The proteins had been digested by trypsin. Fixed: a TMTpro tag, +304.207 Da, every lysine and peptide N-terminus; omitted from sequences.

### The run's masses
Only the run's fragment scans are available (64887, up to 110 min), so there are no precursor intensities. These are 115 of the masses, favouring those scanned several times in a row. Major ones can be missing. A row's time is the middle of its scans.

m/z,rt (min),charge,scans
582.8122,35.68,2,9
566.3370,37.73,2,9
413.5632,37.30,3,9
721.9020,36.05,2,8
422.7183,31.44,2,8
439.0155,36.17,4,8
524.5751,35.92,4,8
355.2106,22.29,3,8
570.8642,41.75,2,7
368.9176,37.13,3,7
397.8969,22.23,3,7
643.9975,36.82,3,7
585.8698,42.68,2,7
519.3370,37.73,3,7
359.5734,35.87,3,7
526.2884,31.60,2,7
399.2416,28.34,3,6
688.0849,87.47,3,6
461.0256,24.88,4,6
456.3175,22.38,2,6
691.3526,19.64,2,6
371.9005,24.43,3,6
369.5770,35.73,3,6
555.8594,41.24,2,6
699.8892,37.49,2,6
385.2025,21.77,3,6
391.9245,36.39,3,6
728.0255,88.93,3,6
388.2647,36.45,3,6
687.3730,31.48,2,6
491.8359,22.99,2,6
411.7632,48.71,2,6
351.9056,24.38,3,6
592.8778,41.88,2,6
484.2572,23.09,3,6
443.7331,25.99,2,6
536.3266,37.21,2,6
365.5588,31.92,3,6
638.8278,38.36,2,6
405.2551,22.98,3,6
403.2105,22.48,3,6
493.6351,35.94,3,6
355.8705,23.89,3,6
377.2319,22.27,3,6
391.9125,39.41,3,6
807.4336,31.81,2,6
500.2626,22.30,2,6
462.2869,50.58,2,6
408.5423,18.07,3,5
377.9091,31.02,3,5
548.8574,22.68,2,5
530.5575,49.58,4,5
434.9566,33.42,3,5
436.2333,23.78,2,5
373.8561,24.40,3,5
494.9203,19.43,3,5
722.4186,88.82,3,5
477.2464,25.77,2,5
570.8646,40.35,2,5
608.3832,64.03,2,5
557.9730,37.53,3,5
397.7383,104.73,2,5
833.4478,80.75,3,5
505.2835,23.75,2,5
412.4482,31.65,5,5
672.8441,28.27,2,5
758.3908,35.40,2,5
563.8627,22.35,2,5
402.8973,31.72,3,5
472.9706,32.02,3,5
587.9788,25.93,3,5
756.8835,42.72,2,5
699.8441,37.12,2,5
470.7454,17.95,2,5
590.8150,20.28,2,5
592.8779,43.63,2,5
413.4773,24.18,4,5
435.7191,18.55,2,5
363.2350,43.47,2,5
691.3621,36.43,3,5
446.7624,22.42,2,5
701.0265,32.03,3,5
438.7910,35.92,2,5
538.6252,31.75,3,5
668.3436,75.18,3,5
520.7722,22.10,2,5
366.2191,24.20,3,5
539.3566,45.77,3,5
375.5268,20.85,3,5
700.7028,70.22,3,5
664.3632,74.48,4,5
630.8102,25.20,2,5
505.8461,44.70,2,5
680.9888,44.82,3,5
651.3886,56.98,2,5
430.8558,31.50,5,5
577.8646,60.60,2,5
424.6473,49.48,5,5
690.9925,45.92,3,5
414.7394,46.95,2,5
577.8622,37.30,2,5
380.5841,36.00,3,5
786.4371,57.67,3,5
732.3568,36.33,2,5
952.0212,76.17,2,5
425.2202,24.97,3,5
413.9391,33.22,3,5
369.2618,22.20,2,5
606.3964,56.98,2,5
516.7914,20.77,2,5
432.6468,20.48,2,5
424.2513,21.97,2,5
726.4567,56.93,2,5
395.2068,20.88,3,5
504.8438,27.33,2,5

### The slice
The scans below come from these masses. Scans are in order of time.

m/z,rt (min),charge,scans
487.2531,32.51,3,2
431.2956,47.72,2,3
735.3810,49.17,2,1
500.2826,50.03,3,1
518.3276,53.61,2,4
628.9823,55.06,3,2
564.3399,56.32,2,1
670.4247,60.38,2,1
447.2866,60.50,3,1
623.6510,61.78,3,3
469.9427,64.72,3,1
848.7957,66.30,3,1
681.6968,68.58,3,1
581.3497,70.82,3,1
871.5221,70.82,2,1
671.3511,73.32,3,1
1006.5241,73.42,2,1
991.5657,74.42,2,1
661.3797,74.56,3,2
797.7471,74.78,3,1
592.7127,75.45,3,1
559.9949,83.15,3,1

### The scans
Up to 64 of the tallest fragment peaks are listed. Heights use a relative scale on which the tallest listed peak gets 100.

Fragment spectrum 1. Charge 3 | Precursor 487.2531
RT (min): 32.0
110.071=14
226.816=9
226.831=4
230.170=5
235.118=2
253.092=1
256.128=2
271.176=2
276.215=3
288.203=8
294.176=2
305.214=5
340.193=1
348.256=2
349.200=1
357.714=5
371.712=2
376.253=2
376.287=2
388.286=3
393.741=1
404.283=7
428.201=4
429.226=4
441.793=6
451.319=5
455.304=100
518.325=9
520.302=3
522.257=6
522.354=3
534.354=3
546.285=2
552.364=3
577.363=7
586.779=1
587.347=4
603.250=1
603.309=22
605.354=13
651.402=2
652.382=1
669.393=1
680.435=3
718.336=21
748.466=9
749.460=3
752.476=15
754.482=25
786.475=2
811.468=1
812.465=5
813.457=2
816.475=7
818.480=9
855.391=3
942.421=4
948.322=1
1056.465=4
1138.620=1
ID: VNSHN(deam)GEELR [confident, 99%]
Assignments: H immonium = 110.071 | y2-NH3 = 271.176 | y2 = 288.203 | cleaved tag = 305.214 | b4++ = 371.712 | a1 = 376.287 | b1 = 404.283 | y7++ = 428.201 | b5++ = 429.226 | b2 = 518.325 | b7++ = 522.257 | y4 = 546.285 | a3 = 577.363 | b8++ = 586.779 | b3-H2O = 587.347 | y5 = 603.309 | b3 = 605.354 | y6 = 718.336 | y7 = 855.391 | y8 = 942.421 | y9 = 1056.465

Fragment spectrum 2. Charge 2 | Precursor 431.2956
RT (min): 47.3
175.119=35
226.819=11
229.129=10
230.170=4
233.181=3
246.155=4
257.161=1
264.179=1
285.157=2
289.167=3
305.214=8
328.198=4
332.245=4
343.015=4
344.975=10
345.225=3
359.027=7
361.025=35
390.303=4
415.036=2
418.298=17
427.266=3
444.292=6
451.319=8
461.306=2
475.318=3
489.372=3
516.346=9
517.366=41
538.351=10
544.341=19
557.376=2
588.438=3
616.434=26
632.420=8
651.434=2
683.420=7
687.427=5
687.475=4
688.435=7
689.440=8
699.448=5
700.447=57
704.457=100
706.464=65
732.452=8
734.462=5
ID: unknown

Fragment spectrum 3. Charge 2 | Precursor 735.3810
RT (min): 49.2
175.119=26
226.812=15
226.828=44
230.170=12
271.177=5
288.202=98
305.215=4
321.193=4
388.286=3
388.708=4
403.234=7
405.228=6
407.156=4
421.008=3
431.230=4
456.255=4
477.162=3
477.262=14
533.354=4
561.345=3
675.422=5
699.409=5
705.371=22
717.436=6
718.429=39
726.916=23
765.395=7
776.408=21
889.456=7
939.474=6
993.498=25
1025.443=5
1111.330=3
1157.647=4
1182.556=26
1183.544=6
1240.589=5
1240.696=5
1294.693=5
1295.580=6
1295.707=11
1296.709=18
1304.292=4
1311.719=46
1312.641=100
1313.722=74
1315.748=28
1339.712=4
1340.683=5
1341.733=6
ID: GDVQ(deam)AYQDIR [confident, 98%]
Assignments: y1 = 175.119 | y2-NH3 = 271.177 | y2 = 288.202 | cleaved tag = 305.215 | int(YQD) = 407.156 | b2 = 477.262 | b4 = 705.371 | y6 = 765.395 | b5 = 776.408 | b6 = 939.474 | y8 = 993.498 | b8 = 1182.556

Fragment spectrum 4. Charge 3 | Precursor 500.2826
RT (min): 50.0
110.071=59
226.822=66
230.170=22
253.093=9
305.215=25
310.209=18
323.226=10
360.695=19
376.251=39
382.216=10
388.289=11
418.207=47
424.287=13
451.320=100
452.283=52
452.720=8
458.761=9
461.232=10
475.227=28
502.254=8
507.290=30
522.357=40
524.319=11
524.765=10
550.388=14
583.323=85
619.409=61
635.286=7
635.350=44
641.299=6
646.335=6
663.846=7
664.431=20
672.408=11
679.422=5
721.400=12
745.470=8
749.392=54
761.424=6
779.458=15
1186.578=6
ID: FMHDNVK [confident, 99%]
Assignments: H immonium = 110.071 | int(HD) = 253.093 | cleaved tag = 305.215 | b3++ = 360.695 | b4++ = 418.207 | a1 = 424.287 | y1 = 451.320 | b1 = 452.283 | y5++ = 458.761 | b5++ = 475.227 | b6++ = 524.765 | y2 = 550.388 | b2 = 583.323 | y3 = 664.431 | y4 = 779.458

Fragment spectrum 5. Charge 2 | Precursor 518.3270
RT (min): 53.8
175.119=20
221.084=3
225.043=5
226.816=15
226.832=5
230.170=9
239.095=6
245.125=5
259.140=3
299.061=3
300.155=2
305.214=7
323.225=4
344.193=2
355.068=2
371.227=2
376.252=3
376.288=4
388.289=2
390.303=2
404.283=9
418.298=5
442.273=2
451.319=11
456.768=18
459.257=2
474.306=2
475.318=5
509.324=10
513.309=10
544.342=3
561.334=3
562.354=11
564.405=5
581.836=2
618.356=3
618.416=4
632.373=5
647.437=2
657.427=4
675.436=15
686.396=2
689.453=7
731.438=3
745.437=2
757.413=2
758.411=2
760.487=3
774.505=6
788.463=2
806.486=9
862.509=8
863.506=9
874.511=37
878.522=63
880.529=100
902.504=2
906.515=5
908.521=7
ID: VASLVSR [confident, 99%]
Assignments: y1 = 175.119 | y2-NH3 = 245.125 | cleaved tag = 305.214 | y3-NH3 = 344.193 | int(ASLV) = 371.227 | a1 = 376.288 | b1 = 404.283 | y4 = 474.306 | b2 = 475.318 | p-H2O++ = 509.324 | b3-H2O = 544.342 | y5 = 561.334 | b3 = 562.354 | y6 = 632.373 | a4 = 647.437 | b4-H2O = 657.427 | b4 = 675.436 | b5 = 774.505

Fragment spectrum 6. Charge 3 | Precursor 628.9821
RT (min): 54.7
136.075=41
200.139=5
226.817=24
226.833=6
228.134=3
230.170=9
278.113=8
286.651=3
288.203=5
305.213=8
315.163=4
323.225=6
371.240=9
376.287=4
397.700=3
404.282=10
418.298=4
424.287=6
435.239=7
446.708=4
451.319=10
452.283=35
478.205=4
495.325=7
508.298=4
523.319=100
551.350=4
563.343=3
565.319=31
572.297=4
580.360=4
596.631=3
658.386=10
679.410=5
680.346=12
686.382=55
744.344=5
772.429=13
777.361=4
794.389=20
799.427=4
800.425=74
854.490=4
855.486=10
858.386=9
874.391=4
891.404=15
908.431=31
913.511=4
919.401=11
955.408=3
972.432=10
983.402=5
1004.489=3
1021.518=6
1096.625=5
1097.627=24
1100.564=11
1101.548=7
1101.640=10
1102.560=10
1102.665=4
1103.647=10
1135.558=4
ID: FAYNINNN(deam)GHM(ox)LR [confident, 98%]
Assignments: Y immonium = 136.075 | int(NI-CO) = 200.139 | int(NI) = 228.134 | int(YN) = 278.113 | y4++ = 286.651 | y2 = 288.203 | cleaved tag = 305.213 | y5++ = 315.163 | y3-CH4SO = 371.240 | a1 = 424.287 | y3 = 435.239 | b1 = 452.283 | y8-NH3++ = 478.205 | a2 = 495.325 | y4-CH4SO = 508.298 | b2 = 523.319 | y5-CH4SO = 565.319 | y4 = 572.297 | a3 = 658.386 | y6-CH4SO = 680.346 | b3 = 686.382 | y6 = 744.344 | a4 = 772.429 | y7-CH4SO = 794.389 | b4 = 800.425 | y7 = 858.386 | y8-CH4SO = 908.431 | b5 = 913.511 | y8-NH3 = 955.408 | y8 = 972.432 | y9-CH4SO = 1021.518 | y10-CH4SO = 1135.558

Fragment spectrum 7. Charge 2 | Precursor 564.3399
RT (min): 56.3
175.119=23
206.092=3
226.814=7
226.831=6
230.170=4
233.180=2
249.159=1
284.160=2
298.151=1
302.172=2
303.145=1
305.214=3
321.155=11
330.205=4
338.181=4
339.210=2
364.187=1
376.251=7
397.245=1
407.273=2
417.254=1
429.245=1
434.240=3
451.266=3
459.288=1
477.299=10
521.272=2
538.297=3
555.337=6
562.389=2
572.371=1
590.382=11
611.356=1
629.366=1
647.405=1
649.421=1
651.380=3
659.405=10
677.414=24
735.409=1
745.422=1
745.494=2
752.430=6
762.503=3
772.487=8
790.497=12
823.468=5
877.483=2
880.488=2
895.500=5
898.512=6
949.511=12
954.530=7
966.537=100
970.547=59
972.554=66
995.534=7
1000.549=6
ID: ATISLYR [confident, 99%]
Assignments: y1 = 175.119 | int(TIS-H2O) = 284.160 | int(TIS) = 302.172 | cleaved tag = 305.214 | y2-NH3 = 321.155 | y2 = 338.181 | int(SLY) = 364.187 | b1 = 376.251 | y3-NH3 = 434.240 | y3 = 451.266 | b2-H2O = 459.288 | b2 = 477.299 | y4-NH3 = 521.272 | y4 = 538.297 | p-H2O++ = 555.337 | a3 = 562.389 | b3-H2O = 572.371 | b3 = 590.382 | a4 = 649.421 | y5 = 651.380 | b4-H2O = 659.405 | b4 = 677.414 | y6-NH3 = 735.409 | y6 = 752.430 | a5 = 762.503 | b5-H2O = 772.487 | b5 = 790.497

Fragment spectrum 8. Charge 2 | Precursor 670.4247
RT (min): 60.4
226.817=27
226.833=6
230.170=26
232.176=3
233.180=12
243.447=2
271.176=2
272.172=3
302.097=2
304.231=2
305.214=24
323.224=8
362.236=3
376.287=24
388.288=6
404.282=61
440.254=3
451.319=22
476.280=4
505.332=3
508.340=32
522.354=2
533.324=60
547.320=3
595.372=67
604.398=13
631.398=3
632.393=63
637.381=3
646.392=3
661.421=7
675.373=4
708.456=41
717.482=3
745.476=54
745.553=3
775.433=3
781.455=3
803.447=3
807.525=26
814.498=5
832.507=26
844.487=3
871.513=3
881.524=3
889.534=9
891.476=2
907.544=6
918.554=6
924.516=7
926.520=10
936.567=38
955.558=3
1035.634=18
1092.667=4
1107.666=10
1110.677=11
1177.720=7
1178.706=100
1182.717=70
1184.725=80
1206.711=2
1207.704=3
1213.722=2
ID: VEVLSGK [confident, 99%]
Assignments: cleaved tag = 305.214 | a1 = 376.287 | b1 = 404.282 | y1 = 451.319 | a2 = 505.332 | y2 = 508.340 | b2 = 533.324 | y3 = 595.372 | a3 = 604.398 | b3 = 632.393 | p-H2O++ = 661.421 | y4 = 708.456 | a4 = 717.482 | b4 = 745.476 | y5 = 807.525 | b5-H2O = 814.498 | b5 = 832.507 | b6-H2O = 871.513 | b6 = 889.534 | y6-H2O = 918.554 | y6 = 936.567

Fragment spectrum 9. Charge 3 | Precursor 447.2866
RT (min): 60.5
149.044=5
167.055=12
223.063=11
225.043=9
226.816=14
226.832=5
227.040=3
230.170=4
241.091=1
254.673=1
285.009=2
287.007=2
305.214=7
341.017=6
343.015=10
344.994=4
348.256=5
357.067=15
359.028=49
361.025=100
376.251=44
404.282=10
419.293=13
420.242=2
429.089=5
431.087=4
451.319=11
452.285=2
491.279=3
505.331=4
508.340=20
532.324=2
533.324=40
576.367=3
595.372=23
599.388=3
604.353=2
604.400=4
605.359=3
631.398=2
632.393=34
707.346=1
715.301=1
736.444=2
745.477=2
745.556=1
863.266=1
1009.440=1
The same neutral mass as scan 8, at another charge and at about the same time. The peaks in common include that scan's b1, b2, b3, b4, y1, y2 and y3.
ID: VEVLSGK [confident, 98%]
Assignments: y2++ = 254.673 | cleaved tag = 305.214 | b1 = 404.282 | y1 = 451.319 | a2 = 505.331 | y2 = 508.340 | b2 = 533.324 | y3 = 595.372 | a3 = 604.400 | b3 = 632.393 | b4 = 745.477

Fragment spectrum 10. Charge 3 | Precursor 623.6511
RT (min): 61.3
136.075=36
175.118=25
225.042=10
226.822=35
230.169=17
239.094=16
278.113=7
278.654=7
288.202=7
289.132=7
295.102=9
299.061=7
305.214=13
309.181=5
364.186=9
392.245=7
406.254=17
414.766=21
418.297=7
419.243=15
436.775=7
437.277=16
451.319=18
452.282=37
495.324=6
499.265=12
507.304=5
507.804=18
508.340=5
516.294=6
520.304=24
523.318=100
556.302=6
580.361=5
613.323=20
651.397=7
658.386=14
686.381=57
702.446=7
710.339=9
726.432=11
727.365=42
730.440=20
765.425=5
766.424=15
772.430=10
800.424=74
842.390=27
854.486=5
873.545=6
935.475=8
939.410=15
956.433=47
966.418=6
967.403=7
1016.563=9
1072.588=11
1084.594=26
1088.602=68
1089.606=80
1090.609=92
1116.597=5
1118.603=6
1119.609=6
Compared with scan 6, the neutral mass is about 15.99 Da lighter. The peaks in common include that scan's b1, b2, b3, b4 and y2. Shifted by that mass, divided by the ion's charge: that scan's y3 to 419.243, y4 to 556.302, y4++ to 278.654, y7 to 842.390, y8 to 956.433.
ID: FAYNINN(deam)NGHMLR [confident, 99%]
Assignments: Y immonium = 136.075 | y1 = 175.118 | int(YN) = 278.113 | y4++ = 278.654 | y2 = 288.202 | cleaved tag = 305.214 | y6++ = 364.186 | y3 = 419.243 | b1 = 452.282 | a2 = 495.324 | b2 = 523.318 | y4 = 556.302 | y5 = 613.323 | a3 = 658.386 | b3 = 686.381 | y6-NH3 = 710.339 | y6 = 727.365 | a4 = 772.430 | b4 = 800.424 | y7 = 842.390 | y8-NH3 = 939.410 | y8 = 956.433

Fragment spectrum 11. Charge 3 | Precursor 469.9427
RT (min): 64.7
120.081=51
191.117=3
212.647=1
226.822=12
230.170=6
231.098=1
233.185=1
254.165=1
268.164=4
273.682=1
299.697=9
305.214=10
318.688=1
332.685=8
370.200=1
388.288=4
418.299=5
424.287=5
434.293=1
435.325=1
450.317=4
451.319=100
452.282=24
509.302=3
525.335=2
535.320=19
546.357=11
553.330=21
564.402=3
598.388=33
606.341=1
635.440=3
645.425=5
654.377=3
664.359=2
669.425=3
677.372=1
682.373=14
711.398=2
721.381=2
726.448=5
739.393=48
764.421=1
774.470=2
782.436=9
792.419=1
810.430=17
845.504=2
ID: FTEGAFK [confident, 99%]
Assignments: F immonium = 120.081 | int(TE) = 231.098 | y2++ = 299.697 | cleaved tag = 305.214 | a1 = 424.287 | y1-NH3 = 434.293 | y1 = 451.319 | b1 = 452.282 | a2 = 525.335 | b2-H2O = 535.320 | b2 = 553.330 | y2 = 598.388 | a3 = 654.377 | b3-H2O = 664.359 | y3 = 669.425 | b3 = 682.373 | a4 = 711.398 | b4-H2O = 721.381 | y4 = 726.448 | b4 = 739.393 | a5 = 782.436 | b5-H2O = 792.419 | b5 = 810.430

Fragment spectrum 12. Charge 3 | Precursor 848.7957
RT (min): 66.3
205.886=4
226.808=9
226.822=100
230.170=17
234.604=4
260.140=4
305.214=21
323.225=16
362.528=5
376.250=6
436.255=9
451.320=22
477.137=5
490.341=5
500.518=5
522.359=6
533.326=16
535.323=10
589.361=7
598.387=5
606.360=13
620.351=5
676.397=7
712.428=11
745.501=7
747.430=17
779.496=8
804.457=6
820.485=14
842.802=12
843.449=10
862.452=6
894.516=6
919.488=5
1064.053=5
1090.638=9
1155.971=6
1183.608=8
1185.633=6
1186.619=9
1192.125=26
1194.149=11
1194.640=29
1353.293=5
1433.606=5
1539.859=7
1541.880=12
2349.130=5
ID: unidentified

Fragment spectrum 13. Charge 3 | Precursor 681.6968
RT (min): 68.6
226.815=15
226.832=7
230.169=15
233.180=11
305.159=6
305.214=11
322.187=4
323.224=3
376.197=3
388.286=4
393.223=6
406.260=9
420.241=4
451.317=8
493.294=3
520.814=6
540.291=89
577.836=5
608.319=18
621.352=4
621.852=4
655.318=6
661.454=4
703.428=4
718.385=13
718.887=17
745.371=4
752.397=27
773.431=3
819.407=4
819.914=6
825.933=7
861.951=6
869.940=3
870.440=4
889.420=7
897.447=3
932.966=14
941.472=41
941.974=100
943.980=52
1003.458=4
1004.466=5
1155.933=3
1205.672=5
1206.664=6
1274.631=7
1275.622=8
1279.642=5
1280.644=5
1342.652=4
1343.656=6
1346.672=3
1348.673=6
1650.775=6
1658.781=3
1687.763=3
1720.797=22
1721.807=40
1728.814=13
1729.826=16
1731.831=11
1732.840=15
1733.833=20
ID: TSDKNSFDFAFR [confident, 99%]
Assignments: y2-NH3 = 305.159 | cleaved tag = 305.214 | y2 = 322.187 | y3-NH3 = 376.197 | y3 = 393.223 | b1 = 406.260 | b2 = 493.294 | b4++ = 520.814 | y4 = 540.291 | b5++ = 577.836 | b3 = 608.319 | b6++ = 621.352 | b6++ isotope = 621.852 | y5 = 655.318 | y9++ = 718.385 | y9++ isotope = 718.887 | b8++ = 752.397 | y11++ = 819.407 | y11++ isotope = 819.914 | b9++ = 825.933 | y7 = 889.420 | y8 = 1003.458

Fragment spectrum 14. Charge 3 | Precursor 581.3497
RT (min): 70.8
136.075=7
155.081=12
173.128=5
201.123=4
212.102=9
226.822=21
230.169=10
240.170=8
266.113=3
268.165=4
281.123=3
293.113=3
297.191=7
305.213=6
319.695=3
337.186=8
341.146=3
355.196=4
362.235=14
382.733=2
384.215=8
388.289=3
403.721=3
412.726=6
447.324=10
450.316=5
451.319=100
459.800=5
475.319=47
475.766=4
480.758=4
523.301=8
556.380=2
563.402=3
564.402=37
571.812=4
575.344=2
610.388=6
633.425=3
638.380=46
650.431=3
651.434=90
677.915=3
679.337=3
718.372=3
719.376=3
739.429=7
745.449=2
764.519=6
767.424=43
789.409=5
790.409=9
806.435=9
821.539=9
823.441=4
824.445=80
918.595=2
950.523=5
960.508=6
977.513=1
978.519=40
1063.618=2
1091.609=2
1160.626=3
ID: GIYEGPGISIK [confident, 99%]
Assignments: Y immonium = 136.075 | int(GP) = 155.081 | int(IS-CO) = 173.128 | int(IS) = 201.123 | int(GPG) = 212.102 | int(PGI) = 268.165 | int(YE) = 293.113 | cleaved tag = 305.213 | int(EGPG) = 341.146 | int(PGIS) = 355.196 | b1 = 362.235 | a2 = 447.324 | y1 = 451.319 | y6++ = 459.800 | b2 = 475.319 | y2 = 564.402 | p-H2O+++ = 575.344 | a3 = 610.388 | y3-H2O = 633.425 | b3 = 638.380 | y3 = 651.434 | a4 = 739.429 | y4 = 764.519 | b4 = 767.424 | b5-H2O = 806.435 | y5 = 821.539 | b5 = 824.445 | y6 = 918.595 | a7 = 950.523 | b7-H2O = 960.508 | b7 = 978.519 | b8 = 1091.609 | b9-H2O = 1160.626

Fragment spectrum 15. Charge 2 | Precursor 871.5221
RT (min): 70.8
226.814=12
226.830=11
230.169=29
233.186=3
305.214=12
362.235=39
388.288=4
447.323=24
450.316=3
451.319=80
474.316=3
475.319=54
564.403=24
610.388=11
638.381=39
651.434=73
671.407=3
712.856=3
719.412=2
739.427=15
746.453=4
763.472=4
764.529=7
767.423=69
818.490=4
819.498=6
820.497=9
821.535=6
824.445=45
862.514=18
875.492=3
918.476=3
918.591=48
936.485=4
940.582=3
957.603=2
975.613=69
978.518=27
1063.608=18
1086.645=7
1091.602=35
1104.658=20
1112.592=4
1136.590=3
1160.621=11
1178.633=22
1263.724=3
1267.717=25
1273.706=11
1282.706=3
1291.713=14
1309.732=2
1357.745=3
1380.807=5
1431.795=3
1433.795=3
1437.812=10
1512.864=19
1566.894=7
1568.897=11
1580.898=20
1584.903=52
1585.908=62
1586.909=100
The same neutral mass as scan 14, in a different charge state and at about the same time. Shared peaks include scan 14's b5, b7, b8, y1, y2, y3, y5 and y6.
ID: GIYEGPGISIK [confident, 99%]
Assignments: cleaved tag = 305.214 | b1 = 362.235 | a2 = 447.323 | y1 = 451.319 | b2 = 475.319 | y2 = 564.403 | a3 = 610.388 | b3 = 638.381 | y3 = 651.434 | a4 = 739.427 | b4 = 767.423 | y5 = 821.535 | b5 = 824.445 | p-H2O++ = 862.514 | y6 = 918.591 | y7-H2O = 957.603 | y7 = 975.613 | b7 = 978.518 | a8 = 1063.608 | y8-H2O = 1086.645 | b8 = 1091.602 | y8 = 1104.658 | b9-H2O = 1160.621 | b9 = 1178.633 | a10 = 1263.724 | y9 = 1267.717 | b10-H2O = 1273.706 | b10 = 1291.713 | y10 = 1380.807

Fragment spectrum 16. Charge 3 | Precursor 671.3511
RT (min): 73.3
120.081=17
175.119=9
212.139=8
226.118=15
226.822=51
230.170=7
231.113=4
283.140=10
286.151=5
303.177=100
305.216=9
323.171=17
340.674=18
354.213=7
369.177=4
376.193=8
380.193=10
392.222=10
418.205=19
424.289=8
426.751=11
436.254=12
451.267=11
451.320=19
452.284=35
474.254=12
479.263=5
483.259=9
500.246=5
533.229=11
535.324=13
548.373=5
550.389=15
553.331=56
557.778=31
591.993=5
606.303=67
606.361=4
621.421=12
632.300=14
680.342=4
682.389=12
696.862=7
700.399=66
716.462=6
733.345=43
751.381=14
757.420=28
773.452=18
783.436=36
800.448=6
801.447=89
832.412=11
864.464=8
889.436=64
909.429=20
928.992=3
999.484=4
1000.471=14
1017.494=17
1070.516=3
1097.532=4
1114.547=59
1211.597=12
ID: FTFTPPQGVTVDDQR [confident, 99%]
Assignments: F immonium = 120.081 | y1 = 175.119 | int(PQ) = 226.118 | int(PQG) = 283.140 | y2-NH3 = 286.151 | y2 = 303.177 | cleaved tag = 305.216 | int(PPQ) = 323.171 | int(PPQG) = 380.193 | y3 = 418.205 | a1 = 424.289 | b1 = 452.284 | int(PPQGV) = 479.263 | int(PQGVT) = 483.259 | y9-H2O++ = 500.246 | y4 = 533.229 | b2-H2O = 535.324 | b2 = 553.331 | y10++ = 557.778 | y11++ = 606.303 | y5 = 632.300 | b3-H2O = 682.389 | b3 = 700.399 | y6 = 733.345 | a4 = 773.452 | b4-H2O = 783.436 | b4 = 801.447 | y7 = 832.412 | y8 = 889.436 | y9-H2O = 999.484 | y9-NH3 = 1000.471 | y9 = 1017.494 | y10-NH3 = 1097.532 | y10 = 1114.547 | y11 = 1211.597
Probably co-isolated: MPM(ox)AITAENLAVK/3 at m/z 671.72, with y1 = 451.320 | y2 = 550.389 | y3 = 621.421 | b3 = 680.342 | b4 = 751.381 | b5 = 864.464

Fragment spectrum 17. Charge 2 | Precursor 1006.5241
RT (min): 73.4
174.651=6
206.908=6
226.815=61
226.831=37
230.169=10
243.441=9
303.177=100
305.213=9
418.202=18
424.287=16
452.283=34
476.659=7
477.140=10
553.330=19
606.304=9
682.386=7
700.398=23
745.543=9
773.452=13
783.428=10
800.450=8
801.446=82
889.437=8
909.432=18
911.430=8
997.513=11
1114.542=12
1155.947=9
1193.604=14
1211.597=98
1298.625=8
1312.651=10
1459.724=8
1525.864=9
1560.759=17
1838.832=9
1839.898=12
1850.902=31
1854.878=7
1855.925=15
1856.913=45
Same neutral mass as scan 16, in a different charge state and at about the same time. Shared peaks include that scan's b3, b4, y2, y3, y8, y10, y11 and y11++.
ID: FTFTPPQGVTVDDQR [confident, 99%]
Assignments: y2 = 303.177 | cleaved tag = 305.213 | y3 = 418.202 | a1 = 424.287 | b1 = 452.283 | b2 = 553.330 | y11++ = 606.304 | b3-H2O = 682.386 | b3 = 700.398 | a4 = 773.452 | b4-H2O = 783.428 | b4 = 801.446 | y8 = 889.437 | p-H2O++ = 997.513 | y10 = 1114.542 | y11-H2O = 1193.604 | y11 = 1211.597 | y12 = 1312.651 | y13 = 1459.724 | y14 = 1560.759

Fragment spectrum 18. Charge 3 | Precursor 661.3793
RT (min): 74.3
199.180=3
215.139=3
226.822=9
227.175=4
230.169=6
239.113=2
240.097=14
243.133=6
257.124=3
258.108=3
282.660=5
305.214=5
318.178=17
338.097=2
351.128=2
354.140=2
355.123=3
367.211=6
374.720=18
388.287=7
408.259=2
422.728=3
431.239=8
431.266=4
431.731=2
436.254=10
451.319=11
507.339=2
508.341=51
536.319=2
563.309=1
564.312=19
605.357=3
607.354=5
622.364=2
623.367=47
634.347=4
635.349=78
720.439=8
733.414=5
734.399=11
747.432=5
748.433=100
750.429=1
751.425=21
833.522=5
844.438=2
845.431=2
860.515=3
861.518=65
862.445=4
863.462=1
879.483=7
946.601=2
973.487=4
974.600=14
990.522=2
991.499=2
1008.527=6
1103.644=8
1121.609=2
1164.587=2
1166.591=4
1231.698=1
ID: MQALLLEQQDGK [probable, 85%] or MQALILEQQDGK [unlikely, 10%]
I/L variants: identical fragment masses.
Assignments, assuming the first: int(LL-CO) = 199.180 | int(LE-CO) = 215.139 | int(LL) = 227.175 | int(EQ-H2O) = 240.097 | int(LE) = 243.133 | int(QQ) = 257.124 | int(EQ) = 258.108 | cleaved tag = 305.214 | y4-H2O++ = 367.211 | a1 = 408.259 | y5-H2O++ = 431.239 | y5-NH3++ = 431.731 | b1 = 436.254 | y1 = 451.319 | y2 = 508.341 | a2 = 536.319 | b2 = 564.312 | y3-H2O = 605.357 | a3 = 607.354 | y3 = 623.367 | b3 = 635.349 | a4 = 720.439 | y4-H2O = 733.414 | y4-NH3 = 734.399 | b4 = 748.433 | y4 = 751.425 | a5 = 833.522 | b5 = 861.518 | y5 = 879.483 | a6 = 946.601 | b6 = 974.600 | y6-H2O = 990.522 | y6-NH3 = 991.499 | y6 = 1008.527 | b7 = 1103.644 | y7 = 1121.609 | b8 = 1231.698

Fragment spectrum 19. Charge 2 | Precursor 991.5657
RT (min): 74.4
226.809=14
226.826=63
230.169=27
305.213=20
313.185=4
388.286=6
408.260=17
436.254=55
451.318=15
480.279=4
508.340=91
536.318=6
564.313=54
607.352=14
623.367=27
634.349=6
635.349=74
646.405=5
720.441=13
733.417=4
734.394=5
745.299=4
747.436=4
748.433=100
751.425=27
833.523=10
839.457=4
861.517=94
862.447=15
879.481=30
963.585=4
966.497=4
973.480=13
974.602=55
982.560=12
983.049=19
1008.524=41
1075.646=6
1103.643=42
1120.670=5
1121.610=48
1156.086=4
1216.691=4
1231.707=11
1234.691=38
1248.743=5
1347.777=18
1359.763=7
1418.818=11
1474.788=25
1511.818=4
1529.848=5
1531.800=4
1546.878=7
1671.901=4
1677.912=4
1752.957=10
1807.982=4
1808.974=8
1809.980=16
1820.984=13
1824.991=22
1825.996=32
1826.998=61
The same neutral mass as scan 18, in a different charge state and at about the same time. Recurring here: scan 18's b8, y1, y2, y3, y4, y5, y6 and y7.
ID: MQALLLEQQDGK [probable, 85%] or MQALILEQQDGK [unlikely, 10%]
I/L variants: identical fragment masses.
Assignments, assuming the first: cleaved tag = 305.213 | int(QAL) = 313.185 | a1 = 408.260 | b1 = 436.254 | y1 = 451.318 | y2 = 508.340 | a2 = 536.318 | b2 = 564.313 | a3 = 607.352 | y3 = 623.367 | b3 = 635.349 | a4 = 720.441 | y4-H2O = 733.417 | y4-NH3 = 734.394 | b4 = 748.433 | y4 = 751.425 | a5 = 833.523 | b5 = 861.517 | y5 = 879.481 | b6 = 974.602 | p-H2O++ = 982.560 | p-NH3++ = 983.049 | y6 = 1008.524 | a7 = 1075.646 | b7 = 1103.643 | y7 = 1121.610 | y8-H2O = 1216.691 | b8 = 1231.707 | y8 = 1234.691 | y9 = 1347.777 | b9 = 1359.763 | y10 = 1418.818 | b10 = 1474.788 | y11-NH3 = 1529.848 | b11 = 1531.800 | y11 = 1546.878

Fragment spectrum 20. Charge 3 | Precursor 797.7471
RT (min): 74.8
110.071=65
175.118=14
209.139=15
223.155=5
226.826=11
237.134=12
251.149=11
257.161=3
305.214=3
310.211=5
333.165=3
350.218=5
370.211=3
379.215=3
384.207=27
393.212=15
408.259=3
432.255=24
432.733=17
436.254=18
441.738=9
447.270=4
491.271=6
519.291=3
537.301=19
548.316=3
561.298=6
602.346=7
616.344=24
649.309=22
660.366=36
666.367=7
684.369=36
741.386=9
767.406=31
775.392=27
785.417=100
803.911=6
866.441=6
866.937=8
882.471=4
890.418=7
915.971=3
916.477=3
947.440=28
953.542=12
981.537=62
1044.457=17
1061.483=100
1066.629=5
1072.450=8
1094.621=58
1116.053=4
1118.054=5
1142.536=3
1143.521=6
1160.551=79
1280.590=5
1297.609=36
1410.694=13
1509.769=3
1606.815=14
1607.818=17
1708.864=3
ID: MTFTPVLHVNGDDVESAVR [confident, 99%]
Assignments: H immonium = 110.071 | y1 = 175.118 | int(HV-CO) = 209.139 | int(LH-CO) = 223.155 | int(HV) = 237.134 | int(LH) = 251.149 | y2-NH3 = 257.161 | cleaved tag = 305.214 | int(PVL) = 310.211 | int(VLH) = 350.218 | a1 = 408.259 | y4 = 432.255 | b1 = 436.254 | int(PVLH) = 447.270 | b2-H2O = 519.291 | b2 = 537.301 | y5 = 561.298 | b8++ = 616.344 | y12++ = 649.309 | y6 = 660.366 | b3 = 684.369 | b4-H2O = 767.406 | y7 = 775.392 | b4 = 785.417 | y15++ = 803.911 | b13++ = 866.441 | b13++ isotope = 866.937 | b5 = 882.471 | y8 = 890.418 | b14++ = 915.971 | b14++ isotope = 916.477 | y9 = 947.440 | a6 = 953.542 | b6 = 981.537 | y10-NH3 = 1044.457 | y10 = 1061.483 | a7 = 1066.629 | b7 = 1094.621 | y11-H2O = 1142.536 | y11-NH3 = 1143.521 | y11 = 1160.551 | y12-NH3 = 1280.590 | y12 = 1297.609 | y13 = 1410.694 | y14 = 1509.769 | y15 = 1606.815 | y15 isotope = 1607.818

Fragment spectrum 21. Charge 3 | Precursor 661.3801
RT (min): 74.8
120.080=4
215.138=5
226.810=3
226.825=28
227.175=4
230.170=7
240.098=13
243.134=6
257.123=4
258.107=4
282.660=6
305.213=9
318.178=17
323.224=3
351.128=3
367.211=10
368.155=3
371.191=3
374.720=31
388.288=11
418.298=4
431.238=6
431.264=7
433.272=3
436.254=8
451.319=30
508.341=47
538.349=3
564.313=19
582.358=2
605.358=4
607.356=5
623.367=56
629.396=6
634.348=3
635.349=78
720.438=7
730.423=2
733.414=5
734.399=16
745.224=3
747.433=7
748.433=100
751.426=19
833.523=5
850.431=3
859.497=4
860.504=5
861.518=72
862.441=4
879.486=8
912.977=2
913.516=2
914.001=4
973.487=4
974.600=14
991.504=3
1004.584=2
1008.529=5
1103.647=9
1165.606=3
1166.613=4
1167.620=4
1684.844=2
The same neutral mass as scan 19, in a different charge state and at about the same time. Shared peaks include scan 19's b6, b7, y1, y2, y3, y4, y5 and y6.
ID: MQALLLEQQDGK [probable, 85%] or MQALILEQQDGK [unlikely, 10%]
I/L variants: identical fragment masses.
Assignments, assuming the first: int(LE-CO) = 215.138 | int(LL) = 227.175 | int(EQ-H2O) = 240.098 | int(LE) = 243.134 | int(QQ) = 257.123 | int(EQ) = 258.107 | cleaved tag = 305.213 | y4-H2O++ = 367.211 | int(LEQ) = 371.191 | y5-H2O++ = 431.238 | b1 = 436.254 | y1 = 451.319 | y2 = 508.341 | b2 = 564.313 | y3-H2O = 605.358 | a3 = 607.356 | y3 = 623.367 | b3 = 635.349 | a4 = 720.438 | b4-H2O = 730.423 | y4-H2O = 733.414 | y4-NH3 = 734.399 | b4 = 748.433 | y4 = 751.426 | a5 = 833.523 | b5 = 861.518 | y5 = 879.486 | b6 = 974.600 | y6-NH3 = 991.504 | y6 = 1008.529 | b7 = 1103.647

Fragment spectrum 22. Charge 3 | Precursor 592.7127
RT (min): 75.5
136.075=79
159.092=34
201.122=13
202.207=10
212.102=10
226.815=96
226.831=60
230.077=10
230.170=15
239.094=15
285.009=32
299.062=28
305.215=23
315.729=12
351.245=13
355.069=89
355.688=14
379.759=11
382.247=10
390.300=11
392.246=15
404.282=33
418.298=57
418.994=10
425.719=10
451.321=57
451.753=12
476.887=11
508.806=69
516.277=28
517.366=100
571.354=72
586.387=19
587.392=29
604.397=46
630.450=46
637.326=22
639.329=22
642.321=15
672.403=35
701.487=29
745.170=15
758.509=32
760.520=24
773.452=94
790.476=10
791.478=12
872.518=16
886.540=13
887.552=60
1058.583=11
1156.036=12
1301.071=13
ID: VLLANSNLVPK [confident, 99%]
Assignments: cleaved tag = 305.215 | b1 = 404.282 | y1 = 451.321 | b2 = 517.366 | b3 = 630.450 | b4 = 701.487 | y4 = 760.520

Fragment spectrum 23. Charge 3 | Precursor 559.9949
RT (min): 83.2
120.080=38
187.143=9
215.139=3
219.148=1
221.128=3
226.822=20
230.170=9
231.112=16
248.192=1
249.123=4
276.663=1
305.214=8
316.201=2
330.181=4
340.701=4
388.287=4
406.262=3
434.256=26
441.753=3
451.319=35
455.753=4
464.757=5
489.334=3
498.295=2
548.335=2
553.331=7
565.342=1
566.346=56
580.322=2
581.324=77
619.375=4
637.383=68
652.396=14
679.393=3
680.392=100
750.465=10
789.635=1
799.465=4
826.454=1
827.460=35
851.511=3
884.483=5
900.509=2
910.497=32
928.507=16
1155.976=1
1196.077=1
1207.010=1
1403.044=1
ID: EFVFTIADK [confident, 99%]
Assignments: F immonium = 120.080 | int(TI-CO) = 187.143 | int(TI) = 215.139 | int(FT-CO) = 221.128 | int(FT-H2O) = 231.112 | int(FT) = 249.123 | cleaved tag = 305.214 | a1 = 406.262 | b1 = 434.256 | y1 = 451.319 | y2-H2O = 548.335 | a2 = 553.331 | y2 = 566.346 | b2 = 581.324 | y3-H2O = 619.375 | y3 = 637.383 | a3 = 652.396 | b3 = 680.392 | y4 = 750.465 | a4 = 799.465 | b4 = 827.460 | y5 = 851.511 | a5 = 900.509 | b5-H2O = 910.497 | b5 = 928.507

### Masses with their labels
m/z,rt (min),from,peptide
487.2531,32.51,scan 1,VNSHN(deam)GEELR
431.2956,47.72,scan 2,unlabelled
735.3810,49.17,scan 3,GDVQ(deam)AYQDIR
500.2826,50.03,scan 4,FMHDNVK
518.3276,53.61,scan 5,VASLVSR
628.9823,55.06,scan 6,FAYNINNN(deam)GHM(ox)LR
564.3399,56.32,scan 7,ATISLYR
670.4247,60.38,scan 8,VEVLSGK
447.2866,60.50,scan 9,VEVLSGK
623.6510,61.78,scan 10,FAYNINN(deam)NGHMLR
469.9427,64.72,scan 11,FTEGAFK
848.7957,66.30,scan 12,unlabelled
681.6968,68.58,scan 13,TSDKNSFDFAFR
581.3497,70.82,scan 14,GIYEGPGISIK
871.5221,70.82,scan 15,GIYEGPGISIK
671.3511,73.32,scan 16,FTFTPPQGVTVDDQR
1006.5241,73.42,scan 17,FTFTPPQGVTVDDQR
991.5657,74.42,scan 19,MQALLLEQQDGK
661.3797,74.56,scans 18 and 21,MQALLLEQQDGK
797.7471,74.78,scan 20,MTFTPVLHVNGDDVESAVR
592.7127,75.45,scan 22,VLLANSNLVPK
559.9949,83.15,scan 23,EFVFTIADK